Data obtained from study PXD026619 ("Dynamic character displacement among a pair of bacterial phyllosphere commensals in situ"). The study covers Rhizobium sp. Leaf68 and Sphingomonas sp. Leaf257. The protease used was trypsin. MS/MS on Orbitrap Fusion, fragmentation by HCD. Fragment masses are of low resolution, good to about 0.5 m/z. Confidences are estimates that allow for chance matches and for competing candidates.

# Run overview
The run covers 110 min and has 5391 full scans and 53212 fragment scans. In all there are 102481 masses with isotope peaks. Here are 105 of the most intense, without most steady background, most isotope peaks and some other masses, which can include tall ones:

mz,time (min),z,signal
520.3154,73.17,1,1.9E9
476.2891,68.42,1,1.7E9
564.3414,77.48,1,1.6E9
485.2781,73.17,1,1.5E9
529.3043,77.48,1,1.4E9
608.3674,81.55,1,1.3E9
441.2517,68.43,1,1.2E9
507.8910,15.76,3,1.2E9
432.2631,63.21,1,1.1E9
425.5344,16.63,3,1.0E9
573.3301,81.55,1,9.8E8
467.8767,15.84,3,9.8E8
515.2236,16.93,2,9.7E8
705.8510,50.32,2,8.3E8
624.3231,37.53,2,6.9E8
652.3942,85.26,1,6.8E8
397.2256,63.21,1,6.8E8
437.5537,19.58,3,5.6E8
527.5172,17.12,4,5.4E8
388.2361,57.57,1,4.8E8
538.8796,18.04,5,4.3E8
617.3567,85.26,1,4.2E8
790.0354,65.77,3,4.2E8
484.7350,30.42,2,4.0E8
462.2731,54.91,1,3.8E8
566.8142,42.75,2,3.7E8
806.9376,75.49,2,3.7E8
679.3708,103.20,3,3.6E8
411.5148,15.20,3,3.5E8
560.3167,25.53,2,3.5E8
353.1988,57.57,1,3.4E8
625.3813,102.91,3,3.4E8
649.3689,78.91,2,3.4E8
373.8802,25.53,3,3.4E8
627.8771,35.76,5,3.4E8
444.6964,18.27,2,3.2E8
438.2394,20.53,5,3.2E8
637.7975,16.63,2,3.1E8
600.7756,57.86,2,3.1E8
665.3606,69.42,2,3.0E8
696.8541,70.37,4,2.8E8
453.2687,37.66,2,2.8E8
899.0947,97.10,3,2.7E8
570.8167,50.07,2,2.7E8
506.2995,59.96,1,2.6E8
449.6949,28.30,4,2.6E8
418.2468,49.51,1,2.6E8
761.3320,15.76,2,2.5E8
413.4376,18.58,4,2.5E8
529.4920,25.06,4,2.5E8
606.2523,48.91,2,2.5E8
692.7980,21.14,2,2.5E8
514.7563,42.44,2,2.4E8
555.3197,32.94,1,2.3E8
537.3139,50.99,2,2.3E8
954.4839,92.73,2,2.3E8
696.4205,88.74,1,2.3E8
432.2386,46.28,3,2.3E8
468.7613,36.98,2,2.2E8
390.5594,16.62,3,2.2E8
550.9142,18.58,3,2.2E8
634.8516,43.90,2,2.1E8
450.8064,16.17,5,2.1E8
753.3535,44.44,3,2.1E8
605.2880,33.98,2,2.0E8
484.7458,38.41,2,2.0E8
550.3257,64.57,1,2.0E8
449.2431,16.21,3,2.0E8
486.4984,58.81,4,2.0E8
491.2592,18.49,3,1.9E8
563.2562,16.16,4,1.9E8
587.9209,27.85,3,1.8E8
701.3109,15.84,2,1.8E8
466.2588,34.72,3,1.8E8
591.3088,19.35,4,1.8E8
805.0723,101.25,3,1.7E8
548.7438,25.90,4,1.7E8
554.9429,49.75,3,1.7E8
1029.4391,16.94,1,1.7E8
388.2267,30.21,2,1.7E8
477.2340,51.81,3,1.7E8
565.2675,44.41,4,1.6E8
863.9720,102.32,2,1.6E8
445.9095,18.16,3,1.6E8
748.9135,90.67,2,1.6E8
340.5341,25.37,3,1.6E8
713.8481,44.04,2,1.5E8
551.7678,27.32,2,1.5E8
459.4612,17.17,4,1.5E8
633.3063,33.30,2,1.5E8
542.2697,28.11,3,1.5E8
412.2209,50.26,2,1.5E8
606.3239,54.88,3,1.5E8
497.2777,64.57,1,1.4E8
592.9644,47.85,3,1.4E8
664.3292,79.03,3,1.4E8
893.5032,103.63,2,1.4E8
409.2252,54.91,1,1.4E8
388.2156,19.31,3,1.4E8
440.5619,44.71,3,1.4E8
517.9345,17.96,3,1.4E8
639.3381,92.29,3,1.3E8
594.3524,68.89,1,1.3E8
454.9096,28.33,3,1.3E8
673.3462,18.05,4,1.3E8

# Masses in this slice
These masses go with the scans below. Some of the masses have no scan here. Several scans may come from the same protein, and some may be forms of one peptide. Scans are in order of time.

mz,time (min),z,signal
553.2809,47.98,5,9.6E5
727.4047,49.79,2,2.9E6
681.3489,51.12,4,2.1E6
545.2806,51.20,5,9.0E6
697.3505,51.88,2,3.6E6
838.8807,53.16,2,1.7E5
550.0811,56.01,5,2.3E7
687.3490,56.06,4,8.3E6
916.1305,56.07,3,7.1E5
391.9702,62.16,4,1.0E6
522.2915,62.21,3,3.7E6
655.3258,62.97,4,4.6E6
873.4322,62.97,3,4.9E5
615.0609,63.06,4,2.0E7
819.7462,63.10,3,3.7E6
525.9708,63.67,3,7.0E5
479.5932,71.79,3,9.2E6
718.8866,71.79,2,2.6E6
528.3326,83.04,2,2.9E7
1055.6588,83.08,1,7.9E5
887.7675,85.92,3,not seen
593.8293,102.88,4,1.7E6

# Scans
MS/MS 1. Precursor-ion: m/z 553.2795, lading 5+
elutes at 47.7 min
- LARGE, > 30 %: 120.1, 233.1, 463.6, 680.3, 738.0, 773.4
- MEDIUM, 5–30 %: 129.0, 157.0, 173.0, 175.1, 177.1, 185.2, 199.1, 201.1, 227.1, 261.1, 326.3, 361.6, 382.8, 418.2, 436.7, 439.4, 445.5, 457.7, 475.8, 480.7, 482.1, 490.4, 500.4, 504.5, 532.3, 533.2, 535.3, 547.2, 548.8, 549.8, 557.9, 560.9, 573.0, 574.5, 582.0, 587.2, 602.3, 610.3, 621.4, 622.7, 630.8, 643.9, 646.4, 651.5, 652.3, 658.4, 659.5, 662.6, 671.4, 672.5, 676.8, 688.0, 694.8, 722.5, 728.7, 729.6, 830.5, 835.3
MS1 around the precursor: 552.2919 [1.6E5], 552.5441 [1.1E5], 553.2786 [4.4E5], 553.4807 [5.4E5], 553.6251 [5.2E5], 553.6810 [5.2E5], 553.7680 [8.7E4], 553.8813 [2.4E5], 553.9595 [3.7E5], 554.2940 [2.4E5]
Proposed sequence: IFAGTEHPHAAQNPEVLDIASM[Oxidation]NRK (90%)
Source protein: 50S ribosomal protein L13 (rplM, A0ABU5LQK4, Sphingomonas sanguinis)
Explained peaks:
  651.5 y5
  722.5 y6
  463.6 y12(3+)
  490.4 b5
  630.8 b12(2+)
  688.0 b13(2+)
  233.1 a2
  120.1 imm. F
  652.3 y5+i

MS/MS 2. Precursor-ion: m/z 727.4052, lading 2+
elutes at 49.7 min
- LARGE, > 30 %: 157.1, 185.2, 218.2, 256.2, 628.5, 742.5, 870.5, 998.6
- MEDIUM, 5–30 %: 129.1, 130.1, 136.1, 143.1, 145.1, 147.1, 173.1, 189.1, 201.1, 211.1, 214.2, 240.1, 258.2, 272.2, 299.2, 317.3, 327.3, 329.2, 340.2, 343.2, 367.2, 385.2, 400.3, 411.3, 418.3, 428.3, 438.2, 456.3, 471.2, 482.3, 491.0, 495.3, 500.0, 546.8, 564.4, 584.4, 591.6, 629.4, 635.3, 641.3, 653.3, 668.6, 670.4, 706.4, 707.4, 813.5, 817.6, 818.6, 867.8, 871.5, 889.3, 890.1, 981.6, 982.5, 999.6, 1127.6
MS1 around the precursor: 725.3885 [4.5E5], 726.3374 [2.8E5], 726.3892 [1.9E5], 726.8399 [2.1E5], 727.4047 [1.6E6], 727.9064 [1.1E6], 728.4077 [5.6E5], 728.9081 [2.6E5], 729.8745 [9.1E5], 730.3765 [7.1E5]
Proposed sequence: ALAAEQGANPLTVAK (99%)
Source protein: GntR family transcriptional regulator (N4G62_16380, A0ABU5LUJ5, Sphingomonas sanguinis)
Explained peaks:
  147.1 y1
  218.2 y2
  317.3 y3
  418.3 y4
  628.5 y6
  742.5 y7
  813.5 y8
  870.5 y9
  998.6 y10
  500.0 y10(2+)
  1127.6 y11
  564.4 y11(2+)
  635.3 y13(2+)
  185.2 b2
  256.2 b3
  327.3 b4
  456.3 b5
  584.4 b6
  641.3 b7
  129.1 y1-18
  201.1 y2-17
  400.3 y4-18
  981.6 y10-17
  438.2 b5-18
  157.1 a2
  428.3 a5
  299.2 a4 or y3-18
  629.4 y6+i
  871.5 y9+i
  982.5 y10-17+i
  999.6 y10+i

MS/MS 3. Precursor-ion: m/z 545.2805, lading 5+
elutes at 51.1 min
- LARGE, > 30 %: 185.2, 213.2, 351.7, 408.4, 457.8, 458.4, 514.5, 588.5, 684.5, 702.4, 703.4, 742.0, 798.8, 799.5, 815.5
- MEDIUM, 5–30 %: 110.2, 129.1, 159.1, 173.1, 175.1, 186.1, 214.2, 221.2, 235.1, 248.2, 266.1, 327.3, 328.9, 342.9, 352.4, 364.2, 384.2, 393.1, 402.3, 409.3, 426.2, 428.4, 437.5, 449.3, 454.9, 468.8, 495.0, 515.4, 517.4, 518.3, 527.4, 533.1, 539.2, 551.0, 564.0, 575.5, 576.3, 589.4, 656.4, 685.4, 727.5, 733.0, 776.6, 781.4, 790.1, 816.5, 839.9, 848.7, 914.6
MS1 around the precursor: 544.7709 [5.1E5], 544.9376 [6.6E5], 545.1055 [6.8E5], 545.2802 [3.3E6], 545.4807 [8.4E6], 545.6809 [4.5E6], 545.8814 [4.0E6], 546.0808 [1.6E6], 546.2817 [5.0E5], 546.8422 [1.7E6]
Proposed sequence: HKTSFTPHVDC[Carbamidomethyl]GDNVIVINADKVR (99%)
Source protein: 50S ribosomal protein L13 (rplM, A0ABU5LQK4, Sphingomonas sanguinis)
Explained peaks:
  175.1 y1
  402.3 y3
  517.4 y4
  588.5 y5
  815.5 y7
  408.4 y7(2+)
  914.6 y8
  457.8 y8(2+)
  514.5 y9(2+)
  266.1 b2
  799.5 b7
  468.8 b8(2+)
  518.3 b9(2+)
  684.5 b12(2+)
  742.0 b13(2+)
  798.8 b14(2+)
  848.7 b15(2+)
  248.2 b2-18
  781.4 b7-18
  733.0 b13-18(2+)
  426.2 a4
  351.7 b6(2+) or y6(2+)
  702.4 y6 or b6
  589.4 y5+i
  816.5 y7+i

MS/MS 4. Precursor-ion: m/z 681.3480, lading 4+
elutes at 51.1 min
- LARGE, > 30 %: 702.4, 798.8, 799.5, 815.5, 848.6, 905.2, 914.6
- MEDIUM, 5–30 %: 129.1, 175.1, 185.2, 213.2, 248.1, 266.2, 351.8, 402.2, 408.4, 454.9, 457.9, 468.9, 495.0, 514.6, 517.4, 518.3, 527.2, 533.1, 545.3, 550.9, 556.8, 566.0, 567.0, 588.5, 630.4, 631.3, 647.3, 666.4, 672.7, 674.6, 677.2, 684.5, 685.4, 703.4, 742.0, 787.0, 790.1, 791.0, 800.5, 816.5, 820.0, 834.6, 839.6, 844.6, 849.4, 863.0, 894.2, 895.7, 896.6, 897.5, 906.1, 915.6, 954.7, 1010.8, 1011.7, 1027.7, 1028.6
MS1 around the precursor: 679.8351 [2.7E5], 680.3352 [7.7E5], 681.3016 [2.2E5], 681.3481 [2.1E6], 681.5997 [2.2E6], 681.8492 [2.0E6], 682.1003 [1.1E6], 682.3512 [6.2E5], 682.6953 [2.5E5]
The same neutral mass as scan 3, at another charge and at about the same time. Shared peaks include scan 3's y3, y4, y5, y7, y7(2+), y8, y8(2+) and y9(2+).
Proposed sequence: HKTSFTPHVDC[Carbamidomethyl]GDNVIVINADKVR (99%)
Source protein: 50S ribosomal protein L13 (rplM, A0ABU5LQK4, Sphingomonas sanguinis)
Explained peaks:
  175.1 y1
  402.2 y3
  517.4 y4
  588.5 y5
  815.5 y7
  408.4 y7(2+)
  914.6 y8
  457.9 y8(2+)
  1027.7 y9
  514.6 y9(2+)
  787.0 y14(2+)
  844.6 y15(2+)
  894.2 y16(2+)
  820.0 y22(3+)
  266.2 b2
  468.9 b8(2+)
  518.3 b9(2+)
  742.0 b13(2+)
  798.8 b14(2+)
  533.1 b14(3+)
  848.6 b15(2+)
  905.2 b16(2+)
  954.7 b17(2+)
  248.1 b2-18
  839.6 b15-18(2+)
  351.8 b6(2+) or y6(2+)
  674.6 y18(3+) or b18(3+)
  684.5 b12(2+) or y6-18
  702.4 y6 or b6
  677.2 parent-18(4+)
  816.5 y7+i
  915.6 y8+i
  1028.6 y9+i

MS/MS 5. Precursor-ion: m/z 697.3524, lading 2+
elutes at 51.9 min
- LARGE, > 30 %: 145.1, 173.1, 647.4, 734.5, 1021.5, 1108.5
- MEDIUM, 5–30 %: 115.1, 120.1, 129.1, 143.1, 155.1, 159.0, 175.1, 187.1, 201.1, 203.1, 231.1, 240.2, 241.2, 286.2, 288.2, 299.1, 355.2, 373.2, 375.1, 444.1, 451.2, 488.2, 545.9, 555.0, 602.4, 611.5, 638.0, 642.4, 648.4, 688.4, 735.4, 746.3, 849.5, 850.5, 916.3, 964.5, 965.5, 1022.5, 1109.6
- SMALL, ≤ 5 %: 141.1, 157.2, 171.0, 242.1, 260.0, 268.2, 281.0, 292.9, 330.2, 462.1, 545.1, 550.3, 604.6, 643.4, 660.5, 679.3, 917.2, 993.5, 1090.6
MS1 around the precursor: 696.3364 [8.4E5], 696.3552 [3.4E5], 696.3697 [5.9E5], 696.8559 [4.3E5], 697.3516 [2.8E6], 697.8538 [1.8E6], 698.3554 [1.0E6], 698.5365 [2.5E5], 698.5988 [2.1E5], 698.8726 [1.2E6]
Proposed sequence: TALSGDDSPVYIR (99%)
Source protein: GntR family transcriptional regulator (N4G62_16380, A0ABU5LUJ5, Sphingomonas sanguinis)
Explained peaks:
  175.1 y1
  288.2 y2
  451.2 y3
  550.3 y4
  647.4 y5
  734.5 y6
  849.5 y7
  964.5 y8
  1021.5 y9
  1108.5 y10
  611.5 y11(2+)
  173.1 b2
  286.2 b3
  373.2 b4
  545.1 b6
  157.2 y1-18
  155.1 b2-18
  268.2 b3-18
  355.2 b4-18
  642.4 b7-18
  145.1 a2
  688.4 parent-18(2+)
  643.4 b7-18+i
  648.4 y5+i
  735.4 y6+i
  850.5 y7+i
  965.5 y8+i
  1022.5 y9+i
  1109.6 y10+i

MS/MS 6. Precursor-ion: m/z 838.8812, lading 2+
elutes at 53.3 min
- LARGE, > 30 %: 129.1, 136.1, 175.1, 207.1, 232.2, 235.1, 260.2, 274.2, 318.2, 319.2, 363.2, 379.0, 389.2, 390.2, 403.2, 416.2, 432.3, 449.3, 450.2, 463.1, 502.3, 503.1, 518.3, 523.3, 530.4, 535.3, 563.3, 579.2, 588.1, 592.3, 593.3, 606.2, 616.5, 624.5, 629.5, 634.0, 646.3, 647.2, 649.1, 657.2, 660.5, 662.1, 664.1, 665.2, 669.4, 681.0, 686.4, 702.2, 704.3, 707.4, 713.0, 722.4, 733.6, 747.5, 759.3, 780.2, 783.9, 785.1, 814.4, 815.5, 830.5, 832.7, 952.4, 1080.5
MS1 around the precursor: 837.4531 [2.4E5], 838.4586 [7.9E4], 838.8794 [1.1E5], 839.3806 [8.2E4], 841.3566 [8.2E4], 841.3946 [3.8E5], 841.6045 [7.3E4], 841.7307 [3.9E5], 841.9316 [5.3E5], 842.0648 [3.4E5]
Proposed sequence: AYQSFQDDGYVEVR (99%)
Source protein: GntR family transcriptional regulator (N4G62_16380, A0ABU5LUJ5, Sphingomonas sanguinis)
Explained peaks:
  175.1 y1
  274.2 y2
  403.2 y3
  502.3 y4
  722.4 y6
  952.4 y8
  1080.5 y9
  235.1 b2
  363.2 b3
  450.2 b4
  579.2 b5-18
  207.1 a2
  136.1 imm. Y

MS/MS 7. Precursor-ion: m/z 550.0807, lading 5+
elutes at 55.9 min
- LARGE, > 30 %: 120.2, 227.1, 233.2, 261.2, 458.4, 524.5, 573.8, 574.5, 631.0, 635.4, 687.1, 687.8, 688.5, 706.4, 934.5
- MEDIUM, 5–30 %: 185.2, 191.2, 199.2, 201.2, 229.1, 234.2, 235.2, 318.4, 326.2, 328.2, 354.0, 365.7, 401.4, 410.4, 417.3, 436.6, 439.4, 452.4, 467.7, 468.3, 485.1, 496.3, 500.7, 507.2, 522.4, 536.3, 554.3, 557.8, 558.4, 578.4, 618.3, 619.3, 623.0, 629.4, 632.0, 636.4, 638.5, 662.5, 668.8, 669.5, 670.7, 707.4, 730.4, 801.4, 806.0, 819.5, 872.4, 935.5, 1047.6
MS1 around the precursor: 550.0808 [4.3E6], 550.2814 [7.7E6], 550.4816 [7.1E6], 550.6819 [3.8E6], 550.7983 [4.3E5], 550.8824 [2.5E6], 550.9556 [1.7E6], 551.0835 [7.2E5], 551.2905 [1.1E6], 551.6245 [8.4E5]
Relative to scan 1, the neutral mass is about 15.99 Da lighter. Shared peaks include scan 1's b12(2+). Shifted by that mass, divided by the ion's charge: scan 1's y5 to 635.4, y6 to 706.4, y12(3+) to 458.4.
Proposed sequence: IFAGTEHPHAAQNPEVLDIASMNRK (99%)
Source protein: 50S ribosomal protein L13 (rplM, A0ABU5LQK4, Sphingomonas sanguinis)
Explained peaks:
  417.3 y3
  635.4 y5
  318.4 y5(2+)
  706.4 y6
  354.0 y6(2+)
  819.5 y7
  410.4 y7(2+)
  934.5 y8
  1047.6 y9
  524.5 y9(2+)
  573.8 y10(2+)
  638.5 y11(2+)
  687.1 y12(2+)
  458.4 y12(3+)
  806.0 y22(3+)
  261.2 b2
  619.3 b6
  631.0 b12(2+)
  618.3 y5-17
  233.2 a2
  120.2 imm. F
  636.4 y5+i
  707.4 y6+i
  935.5 y8+i

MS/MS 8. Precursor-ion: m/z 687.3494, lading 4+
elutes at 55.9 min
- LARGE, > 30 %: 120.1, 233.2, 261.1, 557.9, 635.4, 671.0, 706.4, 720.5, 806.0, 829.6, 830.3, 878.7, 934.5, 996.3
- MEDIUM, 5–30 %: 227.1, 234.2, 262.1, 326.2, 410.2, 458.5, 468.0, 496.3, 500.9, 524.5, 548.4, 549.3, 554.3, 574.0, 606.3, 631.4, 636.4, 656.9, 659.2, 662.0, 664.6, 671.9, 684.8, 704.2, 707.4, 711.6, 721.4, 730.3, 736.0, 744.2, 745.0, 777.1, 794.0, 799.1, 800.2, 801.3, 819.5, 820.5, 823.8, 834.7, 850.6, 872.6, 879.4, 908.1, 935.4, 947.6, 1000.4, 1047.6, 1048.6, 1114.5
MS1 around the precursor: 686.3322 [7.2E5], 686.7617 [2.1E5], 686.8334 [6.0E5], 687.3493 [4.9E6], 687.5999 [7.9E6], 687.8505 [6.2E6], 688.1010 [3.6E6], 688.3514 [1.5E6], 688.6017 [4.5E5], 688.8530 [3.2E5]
The same neutral mass as scan 7, at another charge and at about the same time. The peaks in common include scan 7's y6, y7, y7(2+), y8, y9, y9(2+), y10(2+) and y22(3+).
Proposed sequence: IFAGTEHPHAAQNPEVLDIASMNRK (99%)
Source protein: 50S ribosomal protein L13 (rplM, A0ABU5LQK4, Sphingomonas sanguinis)
Explained peaks:
  548.4 y4
  635.4 y5
  706.4 y6
  819.5 y7
  410.2 y7(2+)
  934.5 y8
  468.0 y8(2+)
  1047.6 y9
  524.5 y9(2+)
  574.0 y10(2+)
  744.2 y13(2+)
  947.6 y17(2+)
  996.3 y18(2+)
  664.6 y18(3+)
  806.0 y22(3+)
  829.6 y23(3+)
  261.1 b2
  850.6 b16(2+)
  799.1 y14-18(2+)
  1114.5 b11-18
  233.2 a2
  878.7 y24(3+) or y16(2+)
  120.1 imm. F
  636.4 y5+i
  707.4 y6+i
  820.5 y7+i
  935.4 y8+i
  1048.6 y9+i

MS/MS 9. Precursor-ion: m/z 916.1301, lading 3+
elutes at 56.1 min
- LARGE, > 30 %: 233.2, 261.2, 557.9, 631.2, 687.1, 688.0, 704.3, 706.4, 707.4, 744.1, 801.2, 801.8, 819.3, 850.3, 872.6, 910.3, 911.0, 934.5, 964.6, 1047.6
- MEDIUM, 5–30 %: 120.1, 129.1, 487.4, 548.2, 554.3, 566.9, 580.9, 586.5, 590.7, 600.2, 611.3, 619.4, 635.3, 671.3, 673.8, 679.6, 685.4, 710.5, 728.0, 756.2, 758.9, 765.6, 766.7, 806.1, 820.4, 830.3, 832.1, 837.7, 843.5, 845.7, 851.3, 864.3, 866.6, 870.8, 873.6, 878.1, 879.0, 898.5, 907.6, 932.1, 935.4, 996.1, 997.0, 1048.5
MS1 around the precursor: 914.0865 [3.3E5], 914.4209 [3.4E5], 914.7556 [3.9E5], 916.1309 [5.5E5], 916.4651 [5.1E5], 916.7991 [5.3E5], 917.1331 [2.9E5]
The same neutral mass as scan 8, at another charge and at about the same time. Recurring here: that scan's y5, y6, y7, y8, y9, y13(2+), y18(2+) and y22(3+).
Proposed sequence: IFAGTEHPHAAQNPEVLDIASMNRK (99%)
Source protein: 50S ribosomal protein L13 (rplM, A0ABU5LQK4, Sphingomonas sanguinis)
Explained peaks:
  548.2 y4
  635.3 y5
  706.4 y6
  819.3 y7
  934.5 y8
  1047.6 y9
  687.1 y12(2+)
  744.1 y13(2+)
  843.5 y15(2+)
  586.5 y16(3+)
  996.1 y18(2+)
  806.1 y22(3+)
  261.2 b2
  619.4 b6
  566.9 b11(2+)
  631.2 b12(2+)
  801.2 b15(2+)
  850.3 b16(2+)
  964.6 b18(2+)
  129.1 y1-18
  233.2 a2
  910.3 parent-18(3+)
  120.1 imm. F
  707.4 y6+i
  820.4 y7+i
  935.4 y8+i
  1048.5 y9+i

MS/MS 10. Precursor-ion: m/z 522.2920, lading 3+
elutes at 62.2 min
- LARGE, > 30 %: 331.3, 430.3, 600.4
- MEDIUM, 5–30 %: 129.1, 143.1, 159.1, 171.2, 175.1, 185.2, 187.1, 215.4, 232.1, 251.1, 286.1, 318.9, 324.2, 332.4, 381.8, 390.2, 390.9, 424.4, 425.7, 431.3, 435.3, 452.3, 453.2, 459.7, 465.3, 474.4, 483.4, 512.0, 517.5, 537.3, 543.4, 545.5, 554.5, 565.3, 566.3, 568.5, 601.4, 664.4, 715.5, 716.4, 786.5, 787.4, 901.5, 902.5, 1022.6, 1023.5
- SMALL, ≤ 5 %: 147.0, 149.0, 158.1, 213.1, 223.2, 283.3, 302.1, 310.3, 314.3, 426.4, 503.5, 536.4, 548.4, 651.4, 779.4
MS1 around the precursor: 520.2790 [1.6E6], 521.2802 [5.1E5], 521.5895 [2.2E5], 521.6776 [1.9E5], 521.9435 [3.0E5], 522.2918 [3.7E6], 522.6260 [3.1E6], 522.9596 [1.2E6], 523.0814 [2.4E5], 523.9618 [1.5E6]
Proposed sequence: KWHIVDADGLVVGR (99%)
Source protein: 50S ribosomal protein L13 (rplM, A0ABU5LQK4, Sphingomonas sanguinis)
Explained peaks:
  175.1 y1
  232.1 y2
  331.3 y3
  430.3 y4
  543.4 y5
  600.4 y6
  715.5 y7
  786.5 y8
  901.5 y9
  452.3 b3
  565.3 b4
  283.3 b4(2+)
  664.4 b5
  779.4 b6
  390.2 b6(2+)
  425.7 b7(2+)
  483.4 b8(2+)
  1022.6 b9
  512.0 b9(2+)
  568.5 b10(2+)
  314.3 y3-17
  435.3 b3-17
  537.3 a4
  159.1 imm. W
  431.3 y4+i
  453.2 b3+i
  566.3 b4+i
  601.4 y6+i
  716.4 y7+i
  787.4 y8+i
  902.5 y9+i
  1023.5 b9+i

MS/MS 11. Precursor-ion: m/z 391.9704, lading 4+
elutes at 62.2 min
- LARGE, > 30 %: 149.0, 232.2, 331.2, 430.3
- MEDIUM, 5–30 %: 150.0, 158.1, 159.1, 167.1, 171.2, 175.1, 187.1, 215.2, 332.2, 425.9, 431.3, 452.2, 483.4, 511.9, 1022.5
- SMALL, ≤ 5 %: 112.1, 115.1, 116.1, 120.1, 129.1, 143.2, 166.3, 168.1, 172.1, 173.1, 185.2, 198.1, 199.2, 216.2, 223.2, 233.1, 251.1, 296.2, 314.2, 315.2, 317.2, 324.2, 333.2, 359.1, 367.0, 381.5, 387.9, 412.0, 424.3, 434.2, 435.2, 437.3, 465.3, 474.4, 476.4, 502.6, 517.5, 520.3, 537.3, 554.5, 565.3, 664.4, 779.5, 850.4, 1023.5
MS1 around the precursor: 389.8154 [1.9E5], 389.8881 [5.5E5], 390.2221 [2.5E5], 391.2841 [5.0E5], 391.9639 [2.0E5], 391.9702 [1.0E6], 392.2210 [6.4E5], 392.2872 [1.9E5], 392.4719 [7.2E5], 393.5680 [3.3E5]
Same neutral mass as scan 10, at another charge and at about the same time. Recurring here: that scan's b7(2+), b8(2+), b9, b9(2+), y1, y2, y3 and y4.
Proposed sequence: KWHIVDADGLVVGR (99%)
Source protein: 50S ribosomal protein L13 (rplM, A0ABU5LQK4, Sphingomonas sanguinis)
Explained peaks:
  175.1 y1
  232.2 y2
  331.2 y3
  430.3 y4
  452.2 b3
  565.3 b4
  664.4 b5
  779.5 b6
  850.4 b7
  425.9 b7(2+)
  483.4 b8(2+)
  1022.5 b9
  511.9 b9(2+)
  215.2 y2-17
  314.2 y3-17
  434.2 b3-18
  435.2 b3-17
  424.3 a3
  431.3 y4+i
  1023.5 b9+i

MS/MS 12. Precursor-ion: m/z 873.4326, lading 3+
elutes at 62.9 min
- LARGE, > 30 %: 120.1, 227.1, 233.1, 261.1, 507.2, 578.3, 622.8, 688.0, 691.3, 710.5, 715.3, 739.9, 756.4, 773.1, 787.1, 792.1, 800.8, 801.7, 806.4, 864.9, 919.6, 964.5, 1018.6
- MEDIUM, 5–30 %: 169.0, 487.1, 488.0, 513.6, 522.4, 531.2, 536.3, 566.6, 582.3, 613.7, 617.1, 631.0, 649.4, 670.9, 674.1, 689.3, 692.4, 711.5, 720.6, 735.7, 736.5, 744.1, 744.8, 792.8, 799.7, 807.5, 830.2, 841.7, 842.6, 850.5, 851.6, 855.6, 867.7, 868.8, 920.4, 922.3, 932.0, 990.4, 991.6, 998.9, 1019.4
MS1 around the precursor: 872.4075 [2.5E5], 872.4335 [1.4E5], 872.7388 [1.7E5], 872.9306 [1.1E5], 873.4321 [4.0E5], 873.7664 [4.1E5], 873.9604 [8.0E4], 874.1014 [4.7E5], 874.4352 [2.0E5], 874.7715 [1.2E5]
Against scan 7, the neutral mass is about 128.09 Da lighter. Recurring here: that scan's b2 and b12(2+). Shifted by that mass: that scan's y5 to 507.2 (y4 here), y6 to 578.3 (y5 here), y7 to 691.3 (y6 here), y8 to 806.4 (y7 here), y9 to 919.6 (y8 here).
Proposed sequence: IFAGTEHPHAAQNPEVLDIASMNR (99%)
Source protein: 50S ribosomal protein L13 (rplM, A0ABU5LQK4, Sphingomonas sanguinis)
Explained peaks:
  507.2 y4
  578.3 y5
  691.3 y6
  806.4 y7
  919.6 y8
  1018.6 y9
  932.0 y17(2+)
  710.5 y19(3+)
  787.1 y22(3+)
  261.1 b2
  756.4 b7
  990.4 b9
  531.2 b10(2+)
  631.0 b12(2+)
  688.0 b13(2+)
  800.8 b15(2+)
  850.5 b16(2+)
  964.5 b18(2+)
  670.9 y12-18(2+)
  233.1 a2
  744.1 y13(2+) or y20(3+)
  867.7 parent-18(3+)
  120.1 imm. F
  692.4 y6+i
  807.5 y7+i
  920.4 y8+i
  1019.4 y9+i

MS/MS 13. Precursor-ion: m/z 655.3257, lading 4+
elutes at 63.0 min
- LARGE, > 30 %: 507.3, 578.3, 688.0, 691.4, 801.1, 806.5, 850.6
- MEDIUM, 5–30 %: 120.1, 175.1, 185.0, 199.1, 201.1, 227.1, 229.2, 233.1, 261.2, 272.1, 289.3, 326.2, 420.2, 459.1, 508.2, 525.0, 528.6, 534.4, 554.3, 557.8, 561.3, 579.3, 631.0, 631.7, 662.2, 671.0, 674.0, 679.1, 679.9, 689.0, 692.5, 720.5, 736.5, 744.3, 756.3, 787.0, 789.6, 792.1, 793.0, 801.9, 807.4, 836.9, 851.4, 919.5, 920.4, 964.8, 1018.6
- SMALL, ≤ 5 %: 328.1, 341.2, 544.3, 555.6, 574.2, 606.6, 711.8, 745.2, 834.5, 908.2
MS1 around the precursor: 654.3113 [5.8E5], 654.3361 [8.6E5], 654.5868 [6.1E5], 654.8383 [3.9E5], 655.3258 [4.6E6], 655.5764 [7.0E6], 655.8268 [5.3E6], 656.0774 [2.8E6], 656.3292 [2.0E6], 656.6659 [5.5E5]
The same neutral mass as scan 12, in a different charge state and at about the same time. The peaks in common include that scan's b18(2+), y4, y5, y6, y7, y8, y9 and y22(3+).
Proposed sequence: IFAGTEHPHAAQNPEVLDIASMNR (99%)
Source protein: 50S ribosomal protein L13 (rplM, A0ABU5LQK4, Sphingomonas sanguinis)
Explained peaks:
  175.1 y1
  289.3 y2
  420.2 y3
  507.3 y4
  578.3 y5
  691.4 y6
  806.5 y7
  919.5 y8
  1018.6 y9
  679.9 y12(2+)
  787.0 y22(3+)
  261.2 b2
  756.3 b7
  631.0 b12(2+)
  688.0 b13(2+)
  459.1 b13(3+)
  736.5 b14(2+)
  801.1 b15(2+)
  534.4 b15(3+)
  850.6 b16(2+)
  964.8 b18(2+)
  272.1 y2-17
  671.0 y12-18(2+)
  233.1 a2
  120.1 imm. F
  508.2 y4+i
  579.3 y5+i
  692.5 y6+i
  807.4 y7+i
  920.4 y8+i

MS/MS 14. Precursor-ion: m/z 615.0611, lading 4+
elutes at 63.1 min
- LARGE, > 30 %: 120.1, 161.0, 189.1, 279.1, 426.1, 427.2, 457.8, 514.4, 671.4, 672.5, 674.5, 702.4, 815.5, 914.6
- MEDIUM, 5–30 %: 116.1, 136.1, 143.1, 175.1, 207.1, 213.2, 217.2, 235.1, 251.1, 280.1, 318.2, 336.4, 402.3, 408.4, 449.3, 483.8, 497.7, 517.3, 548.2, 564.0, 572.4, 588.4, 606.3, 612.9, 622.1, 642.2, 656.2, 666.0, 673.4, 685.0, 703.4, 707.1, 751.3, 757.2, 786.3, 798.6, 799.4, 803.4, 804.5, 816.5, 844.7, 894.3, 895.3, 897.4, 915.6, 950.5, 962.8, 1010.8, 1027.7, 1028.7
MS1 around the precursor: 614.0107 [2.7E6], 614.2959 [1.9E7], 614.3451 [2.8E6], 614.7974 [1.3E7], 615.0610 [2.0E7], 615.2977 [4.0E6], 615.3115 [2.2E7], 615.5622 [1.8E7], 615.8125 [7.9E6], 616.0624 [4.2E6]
Compared with scan 4, this peptide measures about 265.15 Da lighter. The peaks in common include that scan's y4, y5, y7, y8, y8(2+), y9, y15(2+) and y16(2+). Shifted by that mass, divided by the ion's charge: scan 4's b8(2+) to 336.4 (b6(2+) here).
Proposed sequence: TSFTPHVDC[Carbamidomethyl]GDNVIVINADKVR (99%)
Source protein: 50S ribosomal protein L13 (rplM, A0ABU5LQK4, Sphingomonas sanguinis)
Explained peaks:
  175.1 y1
  402.3 y3
  517.3 y4
  588.4 y5
  702.4 y6
  815.5 y7
  914.6 y8
  457.8 y8(2+)
  1027.7 y9
  564.0 y10(2+)
  844.7 y15(2+)
  894.3 y16(2+)
  962.8 y17(2+)
  674.5 y18(3+)
  189.1 b2
  671.4 b6
  336.4 b6(2+)
  318.2 b3-18
  161.0 a2
  408.4 y7(2+) or y11-18(3+)
  120.1 imm. F
  703.4 y6+i
  816.5 y7+i
  915.6 y8+i

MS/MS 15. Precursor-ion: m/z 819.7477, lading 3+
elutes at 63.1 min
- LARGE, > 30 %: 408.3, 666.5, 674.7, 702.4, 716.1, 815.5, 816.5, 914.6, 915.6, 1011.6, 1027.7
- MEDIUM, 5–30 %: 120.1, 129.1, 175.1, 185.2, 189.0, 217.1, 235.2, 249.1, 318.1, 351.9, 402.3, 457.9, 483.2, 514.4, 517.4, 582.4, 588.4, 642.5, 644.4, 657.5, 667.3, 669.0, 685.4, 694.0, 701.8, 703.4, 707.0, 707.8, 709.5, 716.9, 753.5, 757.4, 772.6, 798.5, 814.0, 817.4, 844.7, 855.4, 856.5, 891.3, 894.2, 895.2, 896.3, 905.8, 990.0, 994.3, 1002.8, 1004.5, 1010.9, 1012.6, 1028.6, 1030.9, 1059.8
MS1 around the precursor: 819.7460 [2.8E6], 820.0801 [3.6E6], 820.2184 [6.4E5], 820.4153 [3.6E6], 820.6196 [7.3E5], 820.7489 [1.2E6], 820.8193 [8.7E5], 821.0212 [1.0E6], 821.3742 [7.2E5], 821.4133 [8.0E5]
Same neutral mass as scan 14, in a different charge state and at about the same time. Recurring here: scan 14's y6, y7, y8, y8(2+), y9, y15(2+), y16(2+) and y18(3+).
Proposed sequence: TSFTPHVDC[Carbamidomethyl]GDNVIVINADKVR (99%)
Source protein: 50S ribosomal protein L13 (rplM, A0ABU5LQK4, Sphingomonas sanguinis)
Explained peaks:
  175.1 y1
  402.3 y3
  517.4 y4
  588.4 y5
  702.4 y6
  351.9 y6(2+)
  815.5 y7
  408.3 y7(2+)
  914.6 y8
  457.9 y8(2+)
  1027.7 y9
  844.7 y15(2+)
  894.2 y16(2+)
  674.7 y18(3+)
  757.4 y20(3+)
  189.0 b2
  666.5 b12(2+)
  716.1 b13(2+)
  772.6 b14(2+)
  685.4 y6-17
  798.5 y7-17
  657.5 b12-18(2+)
  514.4 y9(2+) or b9-18(2+)
  707.0 y13(2+) or b13-18(2+)
  814.0 parent-18(3+)
  120.1 imm. F
  703.4 y6+i
  816.5 y7+i
  915.6 y8+i

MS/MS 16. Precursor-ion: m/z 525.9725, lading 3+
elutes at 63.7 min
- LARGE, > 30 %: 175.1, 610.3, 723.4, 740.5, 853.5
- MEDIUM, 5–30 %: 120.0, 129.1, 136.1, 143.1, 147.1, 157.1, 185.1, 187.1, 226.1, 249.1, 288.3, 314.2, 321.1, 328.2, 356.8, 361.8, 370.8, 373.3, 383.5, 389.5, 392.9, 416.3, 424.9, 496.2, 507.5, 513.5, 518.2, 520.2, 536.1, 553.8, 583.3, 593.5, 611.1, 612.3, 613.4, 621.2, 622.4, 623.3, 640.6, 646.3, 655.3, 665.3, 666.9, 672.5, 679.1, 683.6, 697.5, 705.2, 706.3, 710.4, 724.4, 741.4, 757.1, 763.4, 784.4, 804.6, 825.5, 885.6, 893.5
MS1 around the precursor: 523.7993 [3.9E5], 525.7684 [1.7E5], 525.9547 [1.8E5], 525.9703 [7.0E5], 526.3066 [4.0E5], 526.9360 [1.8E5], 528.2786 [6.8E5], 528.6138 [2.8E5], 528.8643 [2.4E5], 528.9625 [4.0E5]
Proposed sequence: LRGTIAAGILNGTYR (95%)
Source protein: GntR family transcriptional regulator (N4G62_16380, A0ABU5LUJ5, Sphingomonas sanguinis)
Explained peaks:
  175.1 y1
  496.2 y4
  610.3 y5
  723.4 y6
  893.5 y8
  518.2 y10(2+)
  740.5 b8
  370.8 b8(2+)
  853.5 b9
  157.1 y1-18
  361.8 b8-18(2+)
  520.2 parent-18(3+)
  136.1 imm. Y
  611.1 y5+i
  724.4 y6+i
  741.4 b8+i

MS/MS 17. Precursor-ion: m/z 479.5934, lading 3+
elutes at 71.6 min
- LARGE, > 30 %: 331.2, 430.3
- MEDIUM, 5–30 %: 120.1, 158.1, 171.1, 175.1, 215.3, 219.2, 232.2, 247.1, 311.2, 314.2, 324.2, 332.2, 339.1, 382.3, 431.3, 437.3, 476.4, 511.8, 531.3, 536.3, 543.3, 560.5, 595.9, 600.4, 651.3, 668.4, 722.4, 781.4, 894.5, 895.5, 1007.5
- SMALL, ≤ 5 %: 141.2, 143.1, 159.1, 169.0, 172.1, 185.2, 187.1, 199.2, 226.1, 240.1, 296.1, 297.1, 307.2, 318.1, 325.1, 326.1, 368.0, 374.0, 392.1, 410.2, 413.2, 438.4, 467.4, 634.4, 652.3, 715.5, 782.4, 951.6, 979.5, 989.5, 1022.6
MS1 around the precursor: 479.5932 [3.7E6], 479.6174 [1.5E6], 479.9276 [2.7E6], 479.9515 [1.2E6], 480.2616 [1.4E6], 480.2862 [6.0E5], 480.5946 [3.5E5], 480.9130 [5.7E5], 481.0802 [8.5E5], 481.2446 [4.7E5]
Against scan 11, the neutral mass is about 128.09 Da lighter. Shared peaks include scan 11's y1, y2, y3 and y4. Shifted by that mass: scan 11's b3 to 324.2 (b2 here), b4 to 437.3 (b3 here), b5 to 536.3 (b4 here), b6 to 651.3 (b5 here), b7 to 722.4 (b6 here).
Proposed sequence: WHIVDADGLVVGR (99%)
Source protein: 50S ribosomal protein L13 (rplM, A0ABU5LQK4, Sphingomonas sanguinis)
Explained peaks:
  175.1 y1
  232.2 y2
  331.2 y3
  430.3 y4
  543.3 y5
  600.4 y6
  715.5 y7
  324.2 b2
  437.3 b3
  219.2 b3(2+)
  536.3 b4
  651.3 b5
  722.4 b6
  894.5 b8
  1007.5 b9
  158.1 y1-17
  314.2 y3-17
  413.2 y4-17
  989.5 b9-18
  296.1 a2
  431.3 y4+i
  438.4 b3+i
  652.3 b5+i
  895.5 b8+i

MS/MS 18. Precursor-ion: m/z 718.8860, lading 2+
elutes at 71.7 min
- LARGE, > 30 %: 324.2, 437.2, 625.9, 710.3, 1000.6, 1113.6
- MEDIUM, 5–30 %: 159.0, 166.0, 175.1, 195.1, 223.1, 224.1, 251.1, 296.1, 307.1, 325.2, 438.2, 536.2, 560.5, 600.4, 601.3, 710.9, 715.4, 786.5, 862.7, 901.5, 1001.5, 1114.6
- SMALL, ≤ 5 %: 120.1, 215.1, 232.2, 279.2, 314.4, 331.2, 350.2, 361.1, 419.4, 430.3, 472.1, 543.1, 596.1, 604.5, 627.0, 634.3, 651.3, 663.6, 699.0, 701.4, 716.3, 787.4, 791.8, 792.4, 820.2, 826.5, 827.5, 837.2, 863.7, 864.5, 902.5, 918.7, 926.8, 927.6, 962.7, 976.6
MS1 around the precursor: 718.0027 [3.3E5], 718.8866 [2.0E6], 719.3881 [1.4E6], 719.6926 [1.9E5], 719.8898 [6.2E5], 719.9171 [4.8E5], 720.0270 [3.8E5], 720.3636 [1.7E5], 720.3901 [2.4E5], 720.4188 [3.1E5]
Same neutral mass as scan 17, in a different charge state and at about the same time. Recurring here: scan 17's b4, b5, y1, y2, y3, y4, y6 and y7.
Proposed sequence: WHIVDADGLVVGR (99%)
Source protein: 50S ribosomal protein L13 (rplM, A0ABU5LQK4, Sphingomonas sanguinis)
Explained peaks:
  175.1 y1
  232.2 y2
  331.2 y3
  430.3 y4
  600.4 y6
  715.4 y7
  786.5 y8
  901.5 y9
  1000.6 y10
  1113.6 y11
  625.9 y12(2+)
  324.2 b2
  437.2 b3
  536.2 b4
  651.3 b5
  215.1 y2-17
  307.1 b2-17
  296.1 a2
  710.3 parent-18(2+)
  438.2 b3+i
  601.3 y6+i
  716.3 y7+i
  787.4 y8+i
  902.5 y9+i
  1001.5 y10+i
  1114.6 y11+i

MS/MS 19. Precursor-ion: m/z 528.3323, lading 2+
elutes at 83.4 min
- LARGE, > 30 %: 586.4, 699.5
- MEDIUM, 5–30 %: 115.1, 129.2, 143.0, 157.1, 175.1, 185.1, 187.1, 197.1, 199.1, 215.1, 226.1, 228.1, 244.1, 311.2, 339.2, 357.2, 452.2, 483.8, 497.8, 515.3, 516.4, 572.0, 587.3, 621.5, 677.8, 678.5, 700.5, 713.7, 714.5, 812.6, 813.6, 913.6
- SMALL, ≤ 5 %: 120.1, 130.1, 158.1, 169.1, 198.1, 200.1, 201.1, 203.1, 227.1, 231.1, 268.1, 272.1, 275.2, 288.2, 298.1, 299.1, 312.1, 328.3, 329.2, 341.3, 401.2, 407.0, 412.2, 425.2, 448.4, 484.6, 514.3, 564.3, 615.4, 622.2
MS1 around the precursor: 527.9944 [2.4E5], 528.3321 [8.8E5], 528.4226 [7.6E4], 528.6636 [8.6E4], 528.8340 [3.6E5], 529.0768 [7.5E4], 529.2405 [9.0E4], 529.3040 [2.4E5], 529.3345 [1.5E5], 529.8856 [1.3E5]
Proposed sequence: AATIIANILR (99%)
Source protein: 50S ribosomal protein L13 (rplM, A0ABU5LQK4, Sphingomonas sanguinis)
Explained peaks:
  175.1 y1
  288.2 y2
  401.2 y3
  515.3 y4
  586.4 y5
  699.5 y6
  812.6 y7
  913.6 y8
  143.0 b2
  244.1 b3
  357.2 b4
  157.1 y1-18
  226.1 b3-18
  339.2 b4-18
  452.2 b5-18
  115.1 a2
  329.2 a4
  516.4 y4+i
  587.3 y5+i
  700.5 y6+i
  813.6 y7+i

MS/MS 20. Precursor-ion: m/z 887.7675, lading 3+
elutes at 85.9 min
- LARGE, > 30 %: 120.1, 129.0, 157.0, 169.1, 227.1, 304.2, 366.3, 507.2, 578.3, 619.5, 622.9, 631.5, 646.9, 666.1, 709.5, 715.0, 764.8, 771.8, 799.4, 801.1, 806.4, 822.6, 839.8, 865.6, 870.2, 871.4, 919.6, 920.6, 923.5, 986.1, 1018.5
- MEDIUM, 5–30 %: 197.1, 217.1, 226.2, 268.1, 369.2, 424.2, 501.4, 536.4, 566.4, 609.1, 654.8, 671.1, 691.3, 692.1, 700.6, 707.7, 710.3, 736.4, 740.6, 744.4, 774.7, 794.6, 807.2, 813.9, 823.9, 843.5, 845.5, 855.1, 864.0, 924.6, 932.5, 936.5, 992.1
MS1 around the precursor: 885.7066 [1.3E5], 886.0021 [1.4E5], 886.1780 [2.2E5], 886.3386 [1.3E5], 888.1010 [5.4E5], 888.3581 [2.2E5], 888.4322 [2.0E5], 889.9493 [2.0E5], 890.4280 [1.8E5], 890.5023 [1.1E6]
Proposed sequence: [Carbamyl]-IFAGTEHPHAAQNPEVLDIASMNR (40%)
Source protein: 50S ribosomal protein L13 (rplM, A0ABU5LQK4, Sphingomonas sanguinis), if the peptide is right
Explained peaks:
  507.2 y4
  578.3 y5
  691.3 y6
  806.4 y7
  919.6 y8
  1018.5 y9
  157.0 b1
  304.2 b2
  799.4 b7
  709.5 b13(2+)
  822.6 b15(2+)
  619.5 b17(3+)
  986.1 b18(2+)
  671.1 y12-18(2+)
  700.6 b13-18(2+)
  129.0 a1
  120.1 imm. F
  807.2 y7+i
  920.6 y8+i

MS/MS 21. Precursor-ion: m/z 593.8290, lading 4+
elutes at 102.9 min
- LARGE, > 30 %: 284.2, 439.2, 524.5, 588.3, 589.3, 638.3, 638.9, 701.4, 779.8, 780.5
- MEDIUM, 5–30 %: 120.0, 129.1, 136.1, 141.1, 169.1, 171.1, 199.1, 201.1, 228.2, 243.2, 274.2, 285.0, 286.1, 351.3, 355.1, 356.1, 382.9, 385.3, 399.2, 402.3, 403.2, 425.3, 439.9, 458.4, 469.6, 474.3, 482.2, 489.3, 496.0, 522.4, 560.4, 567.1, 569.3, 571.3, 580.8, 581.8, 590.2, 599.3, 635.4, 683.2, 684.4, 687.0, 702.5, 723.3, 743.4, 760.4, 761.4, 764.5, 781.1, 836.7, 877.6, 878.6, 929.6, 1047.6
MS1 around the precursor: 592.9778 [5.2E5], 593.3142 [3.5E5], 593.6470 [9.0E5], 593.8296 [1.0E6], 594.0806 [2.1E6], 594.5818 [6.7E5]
Proposed sequence: IRDHIELLGLDPADLLNAERV (99%)
Source protein: GntR family transcriptional regulator (N4G62_16380, A0ABU5LUJ5, Sphingomonas sanguinis)
Explained peaks:
  274.2 y2
  403.2 y3
  474.3 y4
  588.3 y5
  701.4 y6
  351.3 y6(2+)
  929.6 y8
  385.3 b3
  522.4 b4
  635.4 b5
  764.5 b6
  382.9 b6(2+)
  877.6 b7
  439.2 b7(2+)
  496.0 b8(2+)
  1047.6 b9
  524.5 b9(2+)
  580.8 b10(2+)
  638.3 b11(2+)
  687.0 b12(2+)
  458.4 b12(3+)
  779.8 b14(2+)
  836.7 b15(2+)
  571.3 y5-17
  589.3 y5+i
  702.5 y6+i
  878.6 b7+i

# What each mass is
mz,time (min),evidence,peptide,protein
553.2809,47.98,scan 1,IFAGTEHPHAAQNPEVLDIASM[Oxidation]NRK,rplM
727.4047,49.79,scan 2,ALAAEQGANPLTVAK,GntR family transcriptional regulator (A0ABU5LUJ5)
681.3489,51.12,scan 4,HKTSFTPHVDC[Carbamidomethyl]GDNVIVINADKVR,rplM
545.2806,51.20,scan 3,HKTSFTPHVDC[Carbamidomethyl]GDNVIVINADKVR,rplM
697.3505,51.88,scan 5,TALSGDDSPVYIR,GntR family transcriptional regulator (A0ABU5LUJ5)
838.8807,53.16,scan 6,AYQSFQDDGYVEVR,GntR family transcriptional regulator (A0ABU5LUJ5)
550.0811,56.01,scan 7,IFAGTEHPHAAQNPEVLDIASMNRK,rplM
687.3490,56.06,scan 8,IFAGTEHPHAAQNPEVLDIASMNRK,rplM
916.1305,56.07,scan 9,IFAGTEHPHAAQNPEVLDIASMNRK,rplM
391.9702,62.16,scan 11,KWHIVDADGLVVGR,rplM
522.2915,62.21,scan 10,KWHIVDADGLVVGR,rplM
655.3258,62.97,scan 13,IFAGTEHPHAAQNPEVLDIASMNR,rplM
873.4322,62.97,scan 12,IFAGTEHPHAAQNPEVLDIASMNR,rplM
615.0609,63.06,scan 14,TSFTPHVDC[Carbamidomethyl]GDNVIVINADKVR,rplM
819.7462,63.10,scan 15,TSFTPHVDC[Carbamidomethyl]GDNVIVINADKVR,rplM
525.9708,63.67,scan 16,LRGTIAAGILNGTYR,GntR family transcriptional regulator (A0ABU5LUJ5)
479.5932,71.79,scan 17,WHIVDADGLVVGR,rplM
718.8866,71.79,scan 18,WHIVDADGLVVGR,rplM
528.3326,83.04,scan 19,AATIIANILR,rplM
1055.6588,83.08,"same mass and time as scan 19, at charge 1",AATIIANILR,rplM
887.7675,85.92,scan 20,[Carbamyl]-IFAGTEHPHAAQNPEVLDIASMNR (only a guess),"rplM, if the peptide is right"
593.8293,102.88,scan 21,IRDHIELLGLDPADLLNAERV,GntR family transcriptional regulator (A0ABU5LUJ5)

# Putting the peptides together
- Scans 1, 3, 4, 7, 8, 9, 10, 11, 12, 13, 14, 15, 17, 18 and 19: 7 peptides of 50S ribosomal protein L13 (rplM, A0ABU5LQK4, Sphingomonas sanguinis). These scans cover residues 19-42, 45-68 and 130-154 of its 159 residues. Scan 20 may belong here too.
- Scans 2, 5, 6, 16 and 21: 5 peptides of GntR family transcriptional regulator (N4G62_16380, A0ABU5LUJ5, Sphingomonas sanguinis). These scans cover residues 2-29, 39-67 and 98-118 of its 118 residues.